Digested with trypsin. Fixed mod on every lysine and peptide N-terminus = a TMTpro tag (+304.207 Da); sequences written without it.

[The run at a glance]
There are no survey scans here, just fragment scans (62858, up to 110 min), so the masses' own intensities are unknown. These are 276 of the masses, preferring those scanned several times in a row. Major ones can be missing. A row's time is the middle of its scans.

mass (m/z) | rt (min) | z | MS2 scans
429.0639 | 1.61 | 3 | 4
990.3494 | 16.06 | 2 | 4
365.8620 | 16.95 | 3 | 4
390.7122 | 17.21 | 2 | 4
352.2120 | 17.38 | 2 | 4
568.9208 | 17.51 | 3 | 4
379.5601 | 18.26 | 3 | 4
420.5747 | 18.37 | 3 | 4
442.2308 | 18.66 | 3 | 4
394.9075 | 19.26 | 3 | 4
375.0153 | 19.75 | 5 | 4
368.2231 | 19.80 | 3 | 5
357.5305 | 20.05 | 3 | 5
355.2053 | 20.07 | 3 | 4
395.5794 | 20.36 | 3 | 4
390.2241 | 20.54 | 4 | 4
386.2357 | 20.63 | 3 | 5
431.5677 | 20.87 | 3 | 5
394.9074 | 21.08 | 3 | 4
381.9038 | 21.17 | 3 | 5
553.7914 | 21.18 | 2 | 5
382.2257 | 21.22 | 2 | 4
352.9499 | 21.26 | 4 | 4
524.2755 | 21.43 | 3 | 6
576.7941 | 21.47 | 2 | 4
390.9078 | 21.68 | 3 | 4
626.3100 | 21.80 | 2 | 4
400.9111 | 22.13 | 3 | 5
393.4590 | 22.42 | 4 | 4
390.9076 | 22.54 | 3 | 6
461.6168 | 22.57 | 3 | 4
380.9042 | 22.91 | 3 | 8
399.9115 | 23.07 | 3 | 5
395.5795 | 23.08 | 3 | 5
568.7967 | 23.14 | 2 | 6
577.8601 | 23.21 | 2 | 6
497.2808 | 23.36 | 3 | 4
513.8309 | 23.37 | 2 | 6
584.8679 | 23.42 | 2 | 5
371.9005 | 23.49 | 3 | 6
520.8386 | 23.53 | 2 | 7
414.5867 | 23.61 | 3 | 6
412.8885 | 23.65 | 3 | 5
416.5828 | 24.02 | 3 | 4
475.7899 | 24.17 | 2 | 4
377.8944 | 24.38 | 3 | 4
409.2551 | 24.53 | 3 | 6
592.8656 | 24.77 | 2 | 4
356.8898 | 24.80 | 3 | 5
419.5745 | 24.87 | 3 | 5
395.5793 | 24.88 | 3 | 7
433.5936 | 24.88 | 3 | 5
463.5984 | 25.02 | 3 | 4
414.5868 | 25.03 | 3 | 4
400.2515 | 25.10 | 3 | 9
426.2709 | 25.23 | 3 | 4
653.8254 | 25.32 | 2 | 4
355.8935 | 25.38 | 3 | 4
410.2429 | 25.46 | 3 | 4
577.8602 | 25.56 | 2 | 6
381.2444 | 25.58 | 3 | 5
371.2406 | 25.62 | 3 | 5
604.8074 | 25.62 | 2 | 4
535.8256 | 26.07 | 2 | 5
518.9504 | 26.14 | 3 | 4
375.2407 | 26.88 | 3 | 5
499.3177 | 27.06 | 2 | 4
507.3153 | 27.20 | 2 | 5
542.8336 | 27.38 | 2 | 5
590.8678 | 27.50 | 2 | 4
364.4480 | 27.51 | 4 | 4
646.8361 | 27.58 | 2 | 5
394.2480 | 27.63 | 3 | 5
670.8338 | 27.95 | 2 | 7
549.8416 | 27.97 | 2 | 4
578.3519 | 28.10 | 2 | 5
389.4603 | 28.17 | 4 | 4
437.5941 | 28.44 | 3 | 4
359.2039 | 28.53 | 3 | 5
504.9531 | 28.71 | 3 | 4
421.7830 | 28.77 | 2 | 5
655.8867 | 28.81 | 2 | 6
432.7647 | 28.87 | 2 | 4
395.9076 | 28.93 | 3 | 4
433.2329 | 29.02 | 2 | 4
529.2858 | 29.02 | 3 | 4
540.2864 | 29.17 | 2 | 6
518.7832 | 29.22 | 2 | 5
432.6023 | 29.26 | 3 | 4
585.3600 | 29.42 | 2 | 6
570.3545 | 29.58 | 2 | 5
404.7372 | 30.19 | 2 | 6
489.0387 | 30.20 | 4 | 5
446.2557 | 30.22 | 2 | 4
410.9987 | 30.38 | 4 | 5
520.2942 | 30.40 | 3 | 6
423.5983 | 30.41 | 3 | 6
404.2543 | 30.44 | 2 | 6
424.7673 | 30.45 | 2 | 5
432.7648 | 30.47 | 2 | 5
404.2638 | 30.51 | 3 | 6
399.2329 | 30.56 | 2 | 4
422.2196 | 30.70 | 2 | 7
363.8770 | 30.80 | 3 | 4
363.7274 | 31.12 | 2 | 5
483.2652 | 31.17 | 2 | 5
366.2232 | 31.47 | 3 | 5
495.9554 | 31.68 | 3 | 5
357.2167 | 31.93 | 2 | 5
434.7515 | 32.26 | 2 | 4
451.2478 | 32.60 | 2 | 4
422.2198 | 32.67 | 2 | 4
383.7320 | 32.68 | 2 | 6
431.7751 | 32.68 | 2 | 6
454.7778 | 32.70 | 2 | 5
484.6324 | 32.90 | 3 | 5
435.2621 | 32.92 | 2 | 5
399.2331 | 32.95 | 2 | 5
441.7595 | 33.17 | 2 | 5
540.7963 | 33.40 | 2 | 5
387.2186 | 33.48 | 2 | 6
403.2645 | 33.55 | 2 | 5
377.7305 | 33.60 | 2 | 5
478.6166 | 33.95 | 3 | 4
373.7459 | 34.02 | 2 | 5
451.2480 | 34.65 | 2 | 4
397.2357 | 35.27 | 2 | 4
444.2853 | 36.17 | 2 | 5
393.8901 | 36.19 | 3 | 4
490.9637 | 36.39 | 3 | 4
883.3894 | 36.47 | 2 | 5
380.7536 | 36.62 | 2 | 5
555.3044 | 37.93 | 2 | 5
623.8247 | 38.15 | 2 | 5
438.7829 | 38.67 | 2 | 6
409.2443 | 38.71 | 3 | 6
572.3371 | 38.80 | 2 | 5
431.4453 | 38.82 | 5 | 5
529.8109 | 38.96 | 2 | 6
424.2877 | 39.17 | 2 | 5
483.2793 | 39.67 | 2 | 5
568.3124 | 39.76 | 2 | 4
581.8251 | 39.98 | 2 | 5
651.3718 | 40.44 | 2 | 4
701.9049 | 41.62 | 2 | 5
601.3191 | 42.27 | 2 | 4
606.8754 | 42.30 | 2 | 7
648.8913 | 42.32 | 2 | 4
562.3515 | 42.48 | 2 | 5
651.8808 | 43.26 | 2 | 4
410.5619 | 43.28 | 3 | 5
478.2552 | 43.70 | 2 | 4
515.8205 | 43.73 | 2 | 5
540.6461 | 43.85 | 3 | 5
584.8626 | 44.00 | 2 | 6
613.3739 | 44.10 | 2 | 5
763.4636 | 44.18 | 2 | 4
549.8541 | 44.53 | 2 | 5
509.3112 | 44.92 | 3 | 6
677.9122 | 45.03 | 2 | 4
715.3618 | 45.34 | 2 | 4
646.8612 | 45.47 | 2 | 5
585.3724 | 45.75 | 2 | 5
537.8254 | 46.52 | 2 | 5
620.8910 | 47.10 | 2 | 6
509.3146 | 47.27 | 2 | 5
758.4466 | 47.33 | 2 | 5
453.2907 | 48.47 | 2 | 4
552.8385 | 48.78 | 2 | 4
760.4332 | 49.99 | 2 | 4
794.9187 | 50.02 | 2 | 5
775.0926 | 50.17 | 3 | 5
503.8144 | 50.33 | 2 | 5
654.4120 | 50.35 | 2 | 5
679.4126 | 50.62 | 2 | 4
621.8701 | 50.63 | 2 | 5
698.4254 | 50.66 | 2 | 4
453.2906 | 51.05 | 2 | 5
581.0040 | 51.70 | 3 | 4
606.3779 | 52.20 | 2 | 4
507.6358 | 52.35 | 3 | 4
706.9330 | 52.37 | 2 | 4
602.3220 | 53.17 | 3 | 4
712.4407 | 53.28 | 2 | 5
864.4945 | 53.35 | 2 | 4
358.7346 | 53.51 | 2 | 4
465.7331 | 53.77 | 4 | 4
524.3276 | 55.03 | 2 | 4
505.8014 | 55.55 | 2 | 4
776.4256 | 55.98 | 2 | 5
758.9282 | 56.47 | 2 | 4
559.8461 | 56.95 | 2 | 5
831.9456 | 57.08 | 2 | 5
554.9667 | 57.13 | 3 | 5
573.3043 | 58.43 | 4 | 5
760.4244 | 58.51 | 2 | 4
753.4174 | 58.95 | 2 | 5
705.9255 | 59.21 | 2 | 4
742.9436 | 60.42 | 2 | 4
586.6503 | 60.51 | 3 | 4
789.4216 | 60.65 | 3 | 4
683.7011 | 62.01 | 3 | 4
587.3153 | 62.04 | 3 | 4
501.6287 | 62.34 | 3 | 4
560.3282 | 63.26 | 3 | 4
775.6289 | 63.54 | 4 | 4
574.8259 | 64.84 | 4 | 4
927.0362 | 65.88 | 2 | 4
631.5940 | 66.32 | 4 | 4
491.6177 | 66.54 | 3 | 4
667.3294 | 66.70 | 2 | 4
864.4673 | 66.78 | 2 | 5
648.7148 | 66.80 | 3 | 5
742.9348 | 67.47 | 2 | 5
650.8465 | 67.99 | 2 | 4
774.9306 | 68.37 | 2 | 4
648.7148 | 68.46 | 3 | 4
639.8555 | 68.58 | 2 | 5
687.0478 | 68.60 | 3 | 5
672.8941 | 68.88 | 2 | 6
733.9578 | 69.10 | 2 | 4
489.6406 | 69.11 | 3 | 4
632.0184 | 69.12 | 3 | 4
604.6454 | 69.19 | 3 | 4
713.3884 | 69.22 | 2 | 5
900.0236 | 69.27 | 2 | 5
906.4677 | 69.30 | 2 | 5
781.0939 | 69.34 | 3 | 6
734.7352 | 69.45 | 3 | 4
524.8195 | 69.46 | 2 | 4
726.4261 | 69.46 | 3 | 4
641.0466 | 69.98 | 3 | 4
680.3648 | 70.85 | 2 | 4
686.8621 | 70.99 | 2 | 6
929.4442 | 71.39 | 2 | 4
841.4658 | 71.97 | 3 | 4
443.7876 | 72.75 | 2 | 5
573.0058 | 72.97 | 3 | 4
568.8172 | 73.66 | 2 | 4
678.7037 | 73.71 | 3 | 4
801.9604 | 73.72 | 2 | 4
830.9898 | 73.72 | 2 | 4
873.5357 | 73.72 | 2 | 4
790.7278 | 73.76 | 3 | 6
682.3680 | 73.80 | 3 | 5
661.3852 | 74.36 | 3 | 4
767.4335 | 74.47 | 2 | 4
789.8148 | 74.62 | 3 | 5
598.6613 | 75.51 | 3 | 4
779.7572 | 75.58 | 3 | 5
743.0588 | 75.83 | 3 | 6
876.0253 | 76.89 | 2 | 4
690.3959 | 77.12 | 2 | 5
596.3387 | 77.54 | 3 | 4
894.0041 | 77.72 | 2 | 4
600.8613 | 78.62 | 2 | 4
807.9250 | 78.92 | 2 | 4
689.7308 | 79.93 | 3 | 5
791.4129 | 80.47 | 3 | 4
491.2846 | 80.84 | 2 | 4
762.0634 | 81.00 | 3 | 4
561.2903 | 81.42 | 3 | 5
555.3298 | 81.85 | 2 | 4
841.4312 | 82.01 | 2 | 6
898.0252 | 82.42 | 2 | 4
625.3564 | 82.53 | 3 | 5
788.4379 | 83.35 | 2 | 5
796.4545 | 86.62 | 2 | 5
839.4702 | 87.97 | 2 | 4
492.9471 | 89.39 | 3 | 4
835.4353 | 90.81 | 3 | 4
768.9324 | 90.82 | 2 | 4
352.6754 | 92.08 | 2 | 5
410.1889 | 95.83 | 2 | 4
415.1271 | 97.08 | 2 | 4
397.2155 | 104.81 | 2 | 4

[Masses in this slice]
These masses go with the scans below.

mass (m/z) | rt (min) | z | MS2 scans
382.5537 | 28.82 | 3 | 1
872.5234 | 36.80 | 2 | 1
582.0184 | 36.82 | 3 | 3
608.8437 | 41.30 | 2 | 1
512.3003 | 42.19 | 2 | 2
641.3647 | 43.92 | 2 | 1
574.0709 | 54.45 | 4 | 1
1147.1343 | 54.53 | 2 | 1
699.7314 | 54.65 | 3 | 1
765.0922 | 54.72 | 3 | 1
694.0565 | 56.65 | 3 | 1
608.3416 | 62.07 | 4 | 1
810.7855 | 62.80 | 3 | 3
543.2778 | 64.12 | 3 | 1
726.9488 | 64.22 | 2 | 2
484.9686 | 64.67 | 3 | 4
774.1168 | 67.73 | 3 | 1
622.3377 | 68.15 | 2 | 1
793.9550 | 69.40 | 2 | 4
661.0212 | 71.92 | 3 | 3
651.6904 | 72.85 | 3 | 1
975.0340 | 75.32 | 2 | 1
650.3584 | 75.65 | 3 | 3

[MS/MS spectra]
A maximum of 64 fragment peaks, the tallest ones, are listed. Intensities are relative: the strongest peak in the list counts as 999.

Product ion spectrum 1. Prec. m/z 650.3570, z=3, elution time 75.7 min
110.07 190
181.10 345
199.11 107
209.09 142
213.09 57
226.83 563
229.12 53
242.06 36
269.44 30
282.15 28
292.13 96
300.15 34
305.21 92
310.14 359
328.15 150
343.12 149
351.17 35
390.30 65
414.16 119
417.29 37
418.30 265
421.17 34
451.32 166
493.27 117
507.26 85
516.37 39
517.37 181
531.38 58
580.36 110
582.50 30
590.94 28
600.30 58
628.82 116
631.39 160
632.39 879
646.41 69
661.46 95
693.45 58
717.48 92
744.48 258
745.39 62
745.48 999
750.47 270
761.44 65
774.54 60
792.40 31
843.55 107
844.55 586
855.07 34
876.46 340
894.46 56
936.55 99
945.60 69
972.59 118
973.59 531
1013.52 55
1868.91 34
Identified fragments:
451.32  y1 +K
580.36  y2 +E
693.45  y3 +L
750.47  y4 +G
936.55  y5 +W
418.30  b1 +I
531.38  b2 +L
646.41  b3 +D
761.44  b4 +D
876.46  b5 +D
1013.52  b6 +H
507.26  b6^2
600.30  b7^2 +W
628.82  b8^2 +G
390.30  a1
282.15  int. GLE-18
300.15  int. GLE
110.07  imm(H)
305.21  tag ion
Candidate sequences: {"ILDDDHWGLEK": 0.99}

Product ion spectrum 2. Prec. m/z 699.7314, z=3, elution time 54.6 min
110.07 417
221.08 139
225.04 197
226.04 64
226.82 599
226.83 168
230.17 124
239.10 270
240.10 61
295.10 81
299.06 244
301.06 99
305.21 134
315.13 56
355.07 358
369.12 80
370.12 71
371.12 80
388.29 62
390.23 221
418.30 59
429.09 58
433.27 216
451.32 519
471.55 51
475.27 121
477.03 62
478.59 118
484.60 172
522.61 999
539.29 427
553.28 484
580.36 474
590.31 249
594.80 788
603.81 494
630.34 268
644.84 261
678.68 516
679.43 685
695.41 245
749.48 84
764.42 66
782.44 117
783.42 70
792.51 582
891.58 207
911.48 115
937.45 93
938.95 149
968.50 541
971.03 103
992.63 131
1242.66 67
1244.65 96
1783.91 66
Identified fragments:
451.32  y1 +K
580.36  y2 +E
679.43  y3 +V
792.51  y4 +I
891.58  y5 +V
992.63  y6 +T
433.27  b1 +Q
695.41  b3 +YV
782.44  b4 +S
911.48  b5 +E
968.50  b6 +G
553.28  b7^2 +H
603.81  b8^2 +T
764.42  b4-18
594.80  b8-18^2
110.07  imm(H)
305.21  tag ion
Candidate sequences: {"QYVSEGHTVIVEK": 0.99}

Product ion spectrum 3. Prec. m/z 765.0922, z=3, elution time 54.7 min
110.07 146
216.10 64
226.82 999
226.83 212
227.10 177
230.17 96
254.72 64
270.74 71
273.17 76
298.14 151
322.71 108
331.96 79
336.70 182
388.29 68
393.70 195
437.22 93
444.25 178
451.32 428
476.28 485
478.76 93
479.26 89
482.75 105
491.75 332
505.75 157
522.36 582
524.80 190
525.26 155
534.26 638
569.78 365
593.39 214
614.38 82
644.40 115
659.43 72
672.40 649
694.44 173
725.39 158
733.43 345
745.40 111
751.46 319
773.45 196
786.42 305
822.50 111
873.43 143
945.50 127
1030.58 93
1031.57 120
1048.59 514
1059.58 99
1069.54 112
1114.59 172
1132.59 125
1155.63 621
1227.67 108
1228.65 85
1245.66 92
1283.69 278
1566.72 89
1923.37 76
Identified fragments:
451.32  y1 +K
522.36  y2 +A
593.39  y3 +A
694.44  y4 +T
751.46  y5 +G
822.50  y6 +A
1048.59  y8 +PE
524.80  y8^2
476.28  b2 +GN
672.40  b4 +PV
1132.59  b9
1245.66  b10 +L
1030.58  y8-18
1031.57  y8-17
1114.59  b9-18
1227.67  b10-18
1228.65  b10-17
644.40  a4
298.14  int. PEA
Candidate sequences: {"GNPVNTSGTLPEAGTAAK": 0.99}

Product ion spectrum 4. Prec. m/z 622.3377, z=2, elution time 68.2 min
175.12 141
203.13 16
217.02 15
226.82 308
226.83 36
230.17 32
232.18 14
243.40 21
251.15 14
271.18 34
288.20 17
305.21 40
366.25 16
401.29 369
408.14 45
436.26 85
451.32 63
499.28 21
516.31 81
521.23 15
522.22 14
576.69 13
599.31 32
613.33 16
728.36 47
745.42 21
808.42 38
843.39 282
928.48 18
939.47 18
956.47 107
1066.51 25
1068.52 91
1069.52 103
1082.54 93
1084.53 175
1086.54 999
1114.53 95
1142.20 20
Identified fragments:
175.12  y1 +R
288.20  y2 +I
401.29  y3 +L
516.31  y4 +D
808.42  y6 +YQ[Deamidated]
436.26  b1 +M
599.31  b2 +Y
728.36  b3 +Q[Deamidated]
843.39  b4 +D
956.47  b5 +L
271.18  y2-17
499.28  y4-17
928.48  a5
613.33  parent-18^2
408.14  int. YQ[Deamidated]D
521.23  int. YQ[Deamidated]DL
305.21  tag ion
Candidate sequences: {"MYQ[Deamidated]DLIR": 0.99}

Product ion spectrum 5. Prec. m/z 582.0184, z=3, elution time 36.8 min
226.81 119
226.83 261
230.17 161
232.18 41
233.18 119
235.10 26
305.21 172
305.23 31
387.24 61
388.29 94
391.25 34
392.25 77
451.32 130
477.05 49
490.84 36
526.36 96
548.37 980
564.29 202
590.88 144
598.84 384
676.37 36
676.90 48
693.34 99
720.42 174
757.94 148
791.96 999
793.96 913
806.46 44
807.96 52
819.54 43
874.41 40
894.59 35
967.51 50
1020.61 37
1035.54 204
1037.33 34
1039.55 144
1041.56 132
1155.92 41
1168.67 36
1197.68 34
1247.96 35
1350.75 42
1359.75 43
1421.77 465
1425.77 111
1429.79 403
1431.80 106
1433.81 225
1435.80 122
Identified fragments:
451.32  y1 +K
548.37  y2 +P
490.84  y3^2 +K
526.36  y4^2 +A
590.88  y5^2 +E
676.90  y7^2 +GD
392.25  b1 +S
564.29  b3 +GD
693.34  b4 +E
598.84  b6^2 +AK
305.21  tag ion
Candidate sequences: {"SGDEAKPK": 0.99}

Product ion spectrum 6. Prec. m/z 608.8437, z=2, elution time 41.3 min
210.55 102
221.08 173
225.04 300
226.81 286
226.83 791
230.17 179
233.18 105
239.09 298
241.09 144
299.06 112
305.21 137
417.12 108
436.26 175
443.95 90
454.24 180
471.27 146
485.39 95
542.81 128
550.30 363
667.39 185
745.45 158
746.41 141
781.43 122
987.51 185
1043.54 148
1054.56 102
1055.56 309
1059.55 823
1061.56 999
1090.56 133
Identified fragments:
471.27  y4
667.39  y6 +PV
781.43  y7 +N
436.26  b1 +M
550.30  b2 +N
746.41  b4 +PV
454.24  y4-17
305.21  tag ion
Candidate sequences: {"MNPVPAQR": 0.60}

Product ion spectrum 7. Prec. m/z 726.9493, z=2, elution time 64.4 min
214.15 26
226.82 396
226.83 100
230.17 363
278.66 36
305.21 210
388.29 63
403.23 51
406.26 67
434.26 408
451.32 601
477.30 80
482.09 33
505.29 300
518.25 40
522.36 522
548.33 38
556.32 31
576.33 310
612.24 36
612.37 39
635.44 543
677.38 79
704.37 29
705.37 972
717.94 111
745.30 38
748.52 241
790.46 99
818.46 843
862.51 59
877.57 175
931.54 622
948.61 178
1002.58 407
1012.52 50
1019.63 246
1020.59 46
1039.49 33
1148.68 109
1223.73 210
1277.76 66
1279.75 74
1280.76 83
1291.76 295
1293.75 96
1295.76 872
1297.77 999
Identified fragments:
451.32  y1 +K
522.36  y2 +A
635.44  y3 +L
748.52  y4 +I
877.57  y5 +E
948.61  y6 +A
1019.63  y7 +A
434.26  b1 +E
505.29  b2 +A
576.33  b3 +A
705.37  b4 +E
818.46  b5 +I
931.54  b6 +L
1002.58  b7 +A
406.26  a1
477.30  a2
548.33  a3
677.38  a4
790.46  a5
717.94  parent-18^2
305.21  tag ion
Candidate sequences: {"EAAEILAK": 0.99}

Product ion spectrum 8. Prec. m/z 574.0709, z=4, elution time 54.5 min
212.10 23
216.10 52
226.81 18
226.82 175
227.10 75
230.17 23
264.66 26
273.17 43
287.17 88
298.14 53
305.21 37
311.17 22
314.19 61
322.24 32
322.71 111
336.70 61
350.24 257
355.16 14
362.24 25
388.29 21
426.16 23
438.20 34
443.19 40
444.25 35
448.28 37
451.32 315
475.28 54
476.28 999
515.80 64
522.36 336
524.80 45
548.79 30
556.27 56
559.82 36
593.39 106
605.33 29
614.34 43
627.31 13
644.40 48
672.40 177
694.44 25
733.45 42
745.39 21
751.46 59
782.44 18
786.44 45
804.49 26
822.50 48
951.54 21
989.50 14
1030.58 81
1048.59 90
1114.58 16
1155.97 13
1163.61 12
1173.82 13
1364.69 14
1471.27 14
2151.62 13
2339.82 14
Same neutral mass as scan 3, at another charge and at about the same time. The peaks in common include scan 3's y1, y2, y3, y4, y5, y6, y8 and y8^2.
Identified fragments:
451.32  y1 +K
522.36  y2 +A
593.39  y3 +A
694.44  y4 +T
751.46  y5 +G
822.50  y6 +A
951.54  y7 +E
1048.59  y8 +P
524.80  y8^2
362.24  b1 +G
476.28  b2 +N
672.40  b4 +PV
786.44  b5 +N
733.45  y5-18
804.49  y6-18
1030.58  y8-18
515.80  y8-18^2
1114.58  b9-18
448.28  a2
644.40  a4
212.10  int. NP
216.10  int. NT
227.10  int. PE
298.14  int. PEA
311.17  int. NPV
355.16  int. PEAG
556.27  int. PVNTSG
305.21  tag ion
Candidate sequences: {"GNPVNTSGTLPEAGTAAK": 0.99}

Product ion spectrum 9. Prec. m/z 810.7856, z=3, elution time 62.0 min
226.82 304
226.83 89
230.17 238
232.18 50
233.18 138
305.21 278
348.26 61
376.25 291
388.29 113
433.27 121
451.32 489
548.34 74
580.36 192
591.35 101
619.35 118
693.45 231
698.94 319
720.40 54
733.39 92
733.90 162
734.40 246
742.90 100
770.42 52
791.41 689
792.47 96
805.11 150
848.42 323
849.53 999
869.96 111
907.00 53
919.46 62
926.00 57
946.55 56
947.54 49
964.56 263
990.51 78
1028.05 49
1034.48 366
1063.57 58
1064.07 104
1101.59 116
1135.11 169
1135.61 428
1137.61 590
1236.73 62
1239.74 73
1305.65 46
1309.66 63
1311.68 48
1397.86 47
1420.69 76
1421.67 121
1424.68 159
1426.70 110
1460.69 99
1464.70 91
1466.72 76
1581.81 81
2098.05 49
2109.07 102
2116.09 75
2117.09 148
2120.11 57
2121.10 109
Identified fragments:
451.32  y1 +K
580.36  y2 +E
693.45  y3 +L
849.53  y5 +GV
964.56  y6 +N[Deamidated]
698.94  y7^2 +K
1028.05  y13^2
376.25  b1 +A
433.27  b2 +G
619.35  b3 +W
733.39  b4 +N
848.42  b5 +D
919.46  b6 +A
1034.48  b7 +D
733.90  b8^2 +K
1581.81  b9 +N[Deamidated]
791.41  b9^2
926.00  b12^2 +GVL
990.51  b13^2 +E
946.55  y6-18
947.54  y6-17
348.26  a1
591.35  a3
805.11  parent-17^3
548.34  int. DK
734.40  int. DADK
305.21  tag ion
Candidate sequences: {"AGWNDADKN[Deamidated]GVLEK": 0.99}

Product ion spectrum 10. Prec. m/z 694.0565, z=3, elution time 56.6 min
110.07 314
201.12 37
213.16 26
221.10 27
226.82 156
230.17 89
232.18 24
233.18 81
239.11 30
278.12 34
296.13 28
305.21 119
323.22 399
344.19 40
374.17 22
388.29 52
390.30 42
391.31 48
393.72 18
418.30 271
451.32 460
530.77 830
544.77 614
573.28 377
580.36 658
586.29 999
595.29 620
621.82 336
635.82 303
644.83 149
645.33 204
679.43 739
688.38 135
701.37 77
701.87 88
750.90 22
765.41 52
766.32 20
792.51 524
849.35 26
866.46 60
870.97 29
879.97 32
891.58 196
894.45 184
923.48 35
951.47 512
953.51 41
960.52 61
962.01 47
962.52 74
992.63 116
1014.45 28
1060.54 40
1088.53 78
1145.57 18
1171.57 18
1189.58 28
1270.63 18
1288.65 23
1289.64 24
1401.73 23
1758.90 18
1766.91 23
Relative to scan 2, this peptide measures about 17.02 Da lighter. Recurring here: scan 2's y1, y2, y3, y4, y5 and y6. Moved by the same mass, divided by the ion's charge: that scan's b4 to 765.41, b5 to 894.45, b6 to 951.47, b7^2 to 544.77, b8^2 to 595.29.
Identified fragments:
451.32  y1 +K
580.36  y2 +E
679.43  y3 +V
792.51  y4 +I
891.58  y5 +V
992.63  y6 +T
765.41  b4
894.45  b5 +E
951.47  b6 +G
1088.53  b7 +H
544.77  b7^2
1189.58  b8 +T
595.29  b8^2
1288.65  b9 +V
644.83  b9^2
1401.73  b10 +I
701.37  b10^2
750.90  b11^2 +V
1171.57  b8-18
586.29  b8-18^2
1270.63  b9-18
635.82  b9-18^2
866.46  a5
923.48  a6
1060.54  a7
688.38  parent-17^3
201.12  int. TV
213.16  int. VI
221.10  int. HT-18
239.11  int. HT
278.12  int. GHT-18
296.13  int. GHT
110.07  imm(H)
305.21  tag ion
645.33  b9^2 iso1
701.87  b10^2 iso1
1289.64  b9 iso1
Candidate sequences: {"Q[Ammonia-loss]YVSEGHTVIVEK": 0.70}

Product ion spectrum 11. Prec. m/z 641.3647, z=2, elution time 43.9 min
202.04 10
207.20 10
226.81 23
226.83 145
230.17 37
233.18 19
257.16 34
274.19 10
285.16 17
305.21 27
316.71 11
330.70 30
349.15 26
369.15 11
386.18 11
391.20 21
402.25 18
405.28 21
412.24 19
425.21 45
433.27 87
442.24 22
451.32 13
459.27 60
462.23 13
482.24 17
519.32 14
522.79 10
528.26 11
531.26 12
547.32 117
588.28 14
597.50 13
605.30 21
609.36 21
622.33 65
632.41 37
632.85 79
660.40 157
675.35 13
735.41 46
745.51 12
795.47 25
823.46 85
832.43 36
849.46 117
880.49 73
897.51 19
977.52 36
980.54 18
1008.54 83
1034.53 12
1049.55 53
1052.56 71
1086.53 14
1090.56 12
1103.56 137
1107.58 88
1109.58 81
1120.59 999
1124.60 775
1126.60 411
Identified fragments:
274.19  y2 +VR
402.25  y3 +Q
459.27  y4 +G
622.33  y5 +Y
735.41  y6 +L
849.46  y7 +N
433.27  b1 +Q
547.32  b2 +N
660.40  b3 +L
823.46  b4 +Y
880.49  b5 +G
1008.54  b6 +Q
257.16  y2-17
442.24  y4-17
605.30  y5-17
832.43  y7-17
405.28  a1
519.32  a2
632.41  a3
795.47  a4
632.85  parent-17^2
285.16  int. GQV
349.15  int. YGQ
391.20  int. NLY
462.23  int. LYGQ
305.21  tag ion
Candidate sequences: {"QNLYGQVR": 0.99}

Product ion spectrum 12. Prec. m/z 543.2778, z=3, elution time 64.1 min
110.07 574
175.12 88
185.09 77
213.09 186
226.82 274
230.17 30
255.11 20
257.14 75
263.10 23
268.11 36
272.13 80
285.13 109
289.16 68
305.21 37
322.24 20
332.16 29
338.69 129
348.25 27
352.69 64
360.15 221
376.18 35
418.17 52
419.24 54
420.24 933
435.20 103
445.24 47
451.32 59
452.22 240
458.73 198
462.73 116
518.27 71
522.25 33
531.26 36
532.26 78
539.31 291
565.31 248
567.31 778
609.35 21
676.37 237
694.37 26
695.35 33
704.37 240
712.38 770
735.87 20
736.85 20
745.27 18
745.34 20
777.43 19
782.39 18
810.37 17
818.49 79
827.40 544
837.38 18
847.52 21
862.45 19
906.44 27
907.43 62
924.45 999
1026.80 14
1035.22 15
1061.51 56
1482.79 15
Identified fragments:
175.12  y1 +R
289.16  y2 +N
452.22  y3 +Y
565.31  y4 +I
712.38  y5 +F
827.40  y6 +D
924.45  y7 +P
462.73  y7^2
1061.51  y8 +H
531.26  y8^2
420.24  b1 +D
567.31  b2 +F
704.37  b3 +H
352.69  b3^2
458.73  b5^2 +PD
532.26  b6^2 +F
272.13  y2-17
435.20  y3-17
695.35  y5-17
810.37  y6-17
906.44  y7-18
907.43  y7-17
522.25  y8-18^2
539.31  a2
676.37  a3
185.09  int. PD-28
213.09  int. PD
257.14  int. FH-28
263.10  int. DF
285.13  int. FH
360.15  int. PDF
376.18  int. DFI
110.07  imm(H)
305.21  tag ion
Candidate sequences: {"DFHPDFIYNR": 0.99}

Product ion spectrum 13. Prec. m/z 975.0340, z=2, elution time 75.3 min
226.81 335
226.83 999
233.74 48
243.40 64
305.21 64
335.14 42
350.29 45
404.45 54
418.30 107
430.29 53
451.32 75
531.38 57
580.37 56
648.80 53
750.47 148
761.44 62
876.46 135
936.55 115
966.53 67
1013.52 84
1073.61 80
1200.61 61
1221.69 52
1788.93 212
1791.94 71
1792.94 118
The same neutral mass as scan 1, in a different charge state and at about the same time. Shared peaks include that scan's b2, b4, b5, b6, y1, y2, y4 and y5.
Identified fragments:
451.32  y1 +K
580.37  y2 +E
750.47  y4 +GL
936.55  y5 +W
1073.61  y6 +H
418.30  b1 +I
531.38  b2 +L
761.44  b4 +DD
876.46  b5 +D
1013.52  b6 +H
966.53  parent-17^2
305.21  tag ion
Candidate sequences: {"ILDDDHWGLEK": 0.99}

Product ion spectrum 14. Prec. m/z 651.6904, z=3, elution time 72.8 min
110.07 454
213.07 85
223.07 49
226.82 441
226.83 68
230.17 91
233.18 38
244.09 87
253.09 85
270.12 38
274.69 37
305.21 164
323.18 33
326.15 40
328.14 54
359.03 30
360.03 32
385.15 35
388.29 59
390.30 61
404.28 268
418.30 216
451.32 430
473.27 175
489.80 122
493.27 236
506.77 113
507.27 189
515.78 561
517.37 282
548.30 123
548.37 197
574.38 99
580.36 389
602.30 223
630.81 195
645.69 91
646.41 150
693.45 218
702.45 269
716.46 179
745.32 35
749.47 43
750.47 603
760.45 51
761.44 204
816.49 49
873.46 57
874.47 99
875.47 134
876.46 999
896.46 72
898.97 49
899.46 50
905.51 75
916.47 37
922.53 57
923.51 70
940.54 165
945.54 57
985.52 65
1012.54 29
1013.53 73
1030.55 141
Against scan 13, this peptide measures about 4.00 Da heavier. Recurring here: scan 13's b1, b4, b5, b6, y1, y2 and y4. Shifted by that mass: scan 13's y5 to 940.54.
Identified fragments:
451.32  y1 +K
580.36  y2 +E
693.45  y3 +L
750.47  y4 +G
940.54  y5 +W[Trp->Kynurenin]
418.30  b1 +I
646.41  b3 +LD
761.44  b4 +D
876.46  b5 +D
1013.53  b6 +H
507.27  b6^2
602.30  b7^2 +W[Trp->Kynurenin]
630.81  b8^2 +G
922.53  y5-18
923.51  y5-17
390.30  a1
985.52  a6
645.69  parent-18^3
253.09  int. DH
328.14  int. HW[Trp->Kynurenin]
110.07  imm(H)
305.21  tag ion
Candidate sequences: {"ILDDDHW[Trp->Kynurenin]GLEK": 0.90}

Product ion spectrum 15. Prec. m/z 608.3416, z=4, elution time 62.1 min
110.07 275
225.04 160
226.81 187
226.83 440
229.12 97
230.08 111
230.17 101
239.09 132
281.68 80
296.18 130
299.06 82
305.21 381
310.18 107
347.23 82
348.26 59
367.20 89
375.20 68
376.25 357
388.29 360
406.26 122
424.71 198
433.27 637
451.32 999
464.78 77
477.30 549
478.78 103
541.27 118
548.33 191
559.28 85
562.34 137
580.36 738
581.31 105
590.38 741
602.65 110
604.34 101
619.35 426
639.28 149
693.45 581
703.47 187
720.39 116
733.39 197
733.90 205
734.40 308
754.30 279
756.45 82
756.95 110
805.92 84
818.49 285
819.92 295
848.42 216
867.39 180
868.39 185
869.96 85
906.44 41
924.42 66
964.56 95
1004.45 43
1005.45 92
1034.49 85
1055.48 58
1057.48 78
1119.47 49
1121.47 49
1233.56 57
Same neutral mass as scan 9, at another charge and at about the same time. Shared peaks include scan 9's b4, b5, b7, b8^2, y1, y2, y3 and y6.
Identified fragments:
451.32  y1 +K
580.36  y2 +E
693.45  y3 +L
347.23  y3^2
964.56  y6 +N[Deamidated]GV
756.45  y8^2 +DK
376.25  b1 +A
433.27  b2 +G
619.35  b3 +W
733.39  b4 +N
848.42  b5 +D
1034.49  b7 +AD
733.90  b8^2 +K
819.92  b10^2 +N[Deamidated]G
281.68  y2-18^2
348.26  a1
230.08  int. ND
548.33  int. DK
720.39  int. DKN[Deamidated]G
734.40  int. DADK
305.21  tag ion
756.95  y8^2 iso1
Candidate sequences: {"AGWNDADKN[Deamidated]GVLEK": 0.95}

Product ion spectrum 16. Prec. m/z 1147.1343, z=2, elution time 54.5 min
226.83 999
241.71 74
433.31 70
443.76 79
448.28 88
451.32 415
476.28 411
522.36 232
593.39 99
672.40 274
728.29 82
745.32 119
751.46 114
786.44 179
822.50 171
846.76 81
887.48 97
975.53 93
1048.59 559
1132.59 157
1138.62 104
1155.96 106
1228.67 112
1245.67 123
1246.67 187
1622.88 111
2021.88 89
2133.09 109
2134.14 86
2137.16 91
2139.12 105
The same neutral mass as scan 8, at another charge and at about the same time. Shared peaks include scan 8's b4, b5, y1, y2, y3, y5, y6 and y8.
Identified fragments:
451.32  y1 +K
522.36  y2 +A
593.39  y3 +A
751.46  y5 +GT
822.50  y6 +A
1048.59  y8 +PE
476.28  b2 +GN
672.40  b4 +PV
786.44  b5 +N
1132.59  b9
1245.67  b10 +L
433.31  y1-18
448.28  a2
1138.62  parent-17^2
1246.67  b10 iso1
Candidate sequences: {"GNPVNTSGTLPEAGTAAK": 0.99}

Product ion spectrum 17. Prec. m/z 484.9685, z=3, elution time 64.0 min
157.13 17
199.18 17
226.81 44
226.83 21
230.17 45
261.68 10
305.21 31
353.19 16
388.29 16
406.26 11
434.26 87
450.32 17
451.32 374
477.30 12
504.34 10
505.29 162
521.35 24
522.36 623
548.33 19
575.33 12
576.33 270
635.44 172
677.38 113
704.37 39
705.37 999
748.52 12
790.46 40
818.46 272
Same neutral mass as scan 7, in a different charge state and at about the same time. Shared peaks include scan 7's b2, b3, b4, b5, y1, y2, y3 and y4.
Identified fragments:
451.32  y1 +K
522.36  y2 +A
261.68  y2^2
635.44  y3 +L
748.52  y4 +I
434.26  b1 +E
505.29  b2 +A
576.33  b3 +A
705.37  b4 +E
818.46  b5 +I
504.34  y2-18
406.26  a1
477.30  a2
548.33  a3
677.38  a4
790.46  a5
305.21  tag ion
Candidate sequences: {"EAAEILAK": 0.99}

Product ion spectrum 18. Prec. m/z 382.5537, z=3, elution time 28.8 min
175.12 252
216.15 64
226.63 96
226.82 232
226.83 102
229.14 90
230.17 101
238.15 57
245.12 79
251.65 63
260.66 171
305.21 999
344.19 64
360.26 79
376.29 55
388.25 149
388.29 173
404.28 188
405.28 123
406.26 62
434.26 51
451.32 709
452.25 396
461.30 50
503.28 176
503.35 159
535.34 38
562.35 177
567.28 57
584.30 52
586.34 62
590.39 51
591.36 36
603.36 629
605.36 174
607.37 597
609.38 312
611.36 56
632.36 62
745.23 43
Identified fragments: -
Candidate sequences: unidentified

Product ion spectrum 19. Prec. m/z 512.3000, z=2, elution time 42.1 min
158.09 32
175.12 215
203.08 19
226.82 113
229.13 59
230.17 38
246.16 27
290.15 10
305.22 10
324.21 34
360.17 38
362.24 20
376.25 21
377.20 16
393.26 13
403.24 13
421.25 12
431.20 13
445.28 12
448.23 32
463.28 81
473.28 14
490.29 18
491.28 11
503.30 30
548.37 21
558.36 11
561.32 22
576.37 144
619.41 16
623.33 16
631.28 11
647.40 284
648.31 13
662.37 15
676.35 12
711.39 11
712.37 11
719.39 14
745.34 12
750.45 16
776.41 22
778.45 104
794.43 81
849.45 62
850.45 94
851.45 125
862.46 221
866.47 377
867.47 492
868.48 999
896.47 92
Identified fragments:
175.12  y1 +R
246.16  y2 +A
377.20  y3 +M
448.23  y4 +A
561.32  y5 +L
662.37  y6 +T
362.24  b1 +G
463.28  b2 +T
576.37  b3 +L
647.40  b4 +A
778.45  b5 +M
158.09  y1-17
229.13  y2-17
360.17  y3-17
431.20  y4-17
445.28  b2-18
558.36  b3-18
548.37  a3
619.41  a4
750.45  a5
503.30  parent-18^2
305.22  tag ion
Candidate sequences: {"GTLAMAR": 0.65, "GTIAMAR": 0.35}
Leucine and isoleucine cannot be told apart here.

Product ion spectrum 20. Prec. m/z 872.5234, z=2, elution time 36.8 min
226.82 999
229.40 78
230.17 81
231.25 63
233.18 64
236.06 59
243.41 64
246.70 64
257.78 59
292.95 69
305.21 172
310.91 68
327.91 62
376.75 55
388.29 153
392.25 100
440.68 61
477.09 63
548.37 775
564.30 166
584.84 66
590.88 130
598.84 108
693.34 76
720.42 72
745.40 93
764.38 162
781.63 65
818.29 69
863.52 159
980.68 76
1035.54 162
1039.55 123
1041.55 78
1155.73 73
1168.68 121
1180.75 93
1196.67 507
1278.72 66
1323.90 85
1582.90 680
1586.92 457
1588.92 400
Same neutral mass as scan 5, at another charge and at about the same time. Recurring here: scan 5's b1, b3, b4, b6^2, y2 and y5^2.
Identified fragments:
548.37  y2 +PK
1180.75  y5 +EAK
590.88  y5^2
392.25  b1 +S
564.30  b3 +GD
693.34  b4 +E
764.38  b5 +A
1196.67  b6 +K
598.84  b6^2
1168.68  a6
863.52  parent-18^2
305.21  tag ion
Candidate sequences: {"SGDEAKPK": 0.95}

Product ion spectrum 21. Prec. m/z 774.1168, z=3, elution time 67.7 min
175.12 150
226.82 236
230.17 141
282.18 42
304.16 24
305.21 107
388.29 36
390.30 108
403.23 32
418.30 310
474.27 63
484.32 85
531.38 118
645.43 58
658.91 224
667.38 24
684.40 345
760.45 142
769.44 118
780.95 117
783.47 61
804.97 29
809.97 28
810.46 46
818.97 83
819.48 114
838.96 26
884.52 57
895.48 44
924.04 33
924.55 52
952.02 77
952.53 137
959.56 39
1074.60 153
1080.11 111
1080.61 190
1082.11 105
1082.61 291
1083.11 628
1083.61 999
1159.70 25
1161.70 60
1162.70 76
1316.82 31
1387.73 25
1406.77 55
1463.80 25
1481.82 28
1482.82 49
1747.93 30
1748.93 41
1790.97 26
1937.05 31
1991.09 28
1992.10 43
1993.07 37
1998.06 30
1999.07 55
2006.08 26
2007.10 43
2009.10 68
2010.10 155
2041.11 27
Identified fragments:
175.12  y1 +R
304.16  y2 +E
403.23  y3 +V
474.27  y4 +A
684.40  y6 +PL
783.47  y7 +V
884.52  y8 +T
1316.82  y9 +K
658.91  y9^2
780.95  y11^2 +ED
895.48  y13^2 +ND
952.02  y14^2 +I
418.30  b1 +I
531.38  b2 +I
645.43  b3 +N
760.45  b4 +D
769.44  b8^2
818.97  b9^2 +V
924.04  b11^2 +PL
959.56  b12^2 +A
667.38  y6-17
809.97  b9-18^2
810.46  b9-17^2
390.30  a1
282.18  int. PLA
305.21  tag ion
819.48  b9^2 iso1
924.55  b11^2 iso1
952.53  y14^2 iso1
Candidate sequences: {"IINDEDKTVPLAVER": 0.99}

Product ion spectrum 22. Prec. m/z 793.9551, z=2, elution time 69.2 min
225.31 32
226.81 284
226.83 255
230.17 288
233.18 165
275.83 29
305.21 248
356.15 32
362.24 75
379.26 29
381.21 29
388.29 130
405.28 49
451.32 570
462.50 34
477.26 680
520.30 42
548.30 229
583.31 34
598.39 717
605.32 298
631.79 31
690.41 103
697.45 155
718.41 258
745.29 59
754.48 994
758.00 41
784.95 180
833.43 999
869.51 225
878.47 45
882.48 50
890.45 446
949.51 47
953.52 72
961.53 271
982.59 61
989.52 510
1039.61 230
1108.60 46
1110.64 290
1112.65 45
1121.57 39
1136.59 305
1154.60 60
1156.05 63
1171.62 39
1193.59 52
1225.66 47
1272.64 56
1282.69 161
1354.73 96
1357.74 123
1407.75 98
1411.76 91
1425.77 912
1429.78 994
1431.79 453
Identified fragments:
451.32  y1 +K
598.39  y2 +F
697.45  y3 +V
754.48  y4 +G
869.51  y5 +N[Deamidated]
982.59  y6 +L
1039.61  y7 +G
520.30  y7^2
1110.64  y8 +A
1225.66  y9 +D
362.24  b1 +G
477.26  b2 +D
548.30  b3 +A
605.32  b4 +G
718.41  b5 +L
833.43  b6 +N[Deamidated]
890.45  b7 +G
989.52  b8 +V
1136.59  b9 +F
690.41  a5
961.53  a8
1108.60  a9
784.95  parent-18^2
305.21  tag ion
Candidate sequences: {"GDAGLN[Deamidated]GVFK": 0.99}

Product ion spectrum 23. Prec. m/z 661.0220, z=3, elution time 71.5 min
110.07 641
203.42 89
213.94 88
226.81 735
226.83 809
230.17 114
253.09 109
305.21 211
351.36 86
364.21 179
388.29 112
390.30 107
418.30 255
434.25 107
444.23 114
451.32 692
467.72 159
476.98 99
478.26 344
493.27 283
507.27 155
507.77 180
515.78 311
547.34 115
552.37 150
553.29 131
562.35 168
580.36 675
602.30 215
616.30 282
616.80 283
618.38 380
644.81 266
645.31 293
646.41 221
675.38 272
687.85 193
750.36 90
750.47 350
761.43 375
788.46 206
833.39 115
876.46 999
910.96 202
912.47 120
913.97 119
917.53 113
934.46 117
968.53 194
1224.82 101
Relative to scan 13, the neutral mass is about 31.99 Da heavier. The peaks in common include that scan's b1, b4, b5, y1, y2 and y4. Moved by the same mass: scan 13's y5 to 968.53.
Identified fragments:
451.32  y1 +K
580.36  y2 +E
750.47  y4 +GL
968.53  y5 +W[Dioxidation]
553.29  y6^2 +H
418.30  b1 +I
646.41  b3 +LD
761.43  b4 +D
876.46  b5 +D
507.27  b6^2 +H
616.30  b7^2 +W[Dioxidation]
644.81  b8^2 +G
562.35  y2-18
602.30  y7-17^2
390.30  a1
253.09  int. DH
110.07  imm(H)
305.21  tag ion
507.77  b6^2 iso1
616.80  b7^2 iso1
645.31  b8^2 iso1
Candidate sequences: {"ILDDDHW[Dioxidation]GLEK": 0.90}

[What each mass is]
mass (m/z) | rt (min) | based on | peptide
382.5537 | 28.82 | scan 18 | not assigned
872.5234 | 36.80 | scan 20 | SGDEAKPK
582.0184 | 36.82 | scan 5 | SGDEAKPK
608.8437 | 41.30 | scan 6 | MNPVPAQR (uncertain)
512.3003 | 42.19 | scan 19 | GTLAMAR (I or L uncertain)
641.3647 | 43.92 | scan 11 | QNLYGQVR
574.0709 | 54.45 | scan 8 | GNPVNTSGTLPEAGTAAK
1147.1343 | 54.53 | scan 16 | GNPVNTSGTLPEAGTAAK
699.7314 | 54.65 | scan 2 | QYVSEGHTVIVEK
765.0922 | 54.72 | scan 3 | GNPVNTSGTLPEAGTAAK
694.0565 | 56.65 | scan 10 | Q[Ammonia-loss]YVSEGHTVIVEK (uncertain)
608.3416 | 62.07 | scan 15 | AGWNDADKN[Deamidated]GVLEK
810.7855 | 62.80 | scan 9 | AGWNDADKN[Deamidated]GVLEK
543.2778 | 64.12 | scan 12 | DFHPDFIYNR
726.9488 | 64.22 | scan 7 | EAAEILAK
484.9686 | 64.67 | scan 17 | EAAEILAK
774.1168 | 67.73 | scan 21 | IINDEDKTVPLAVER
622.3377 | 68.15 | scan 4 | MYQ[Deamidated]DLIR
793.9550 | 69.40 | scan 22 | GDAGLN[Deamidated]GVFK
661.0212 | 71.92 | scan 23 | ILDDDHW[Dioxidation]GLEK
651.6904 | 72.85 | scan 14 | ILDDDHW[Trp->Kynurenin]GLEK
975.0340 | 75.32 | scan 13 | ILDDDHWGLEK
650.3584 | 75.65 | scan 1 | ILDDDHWGLEK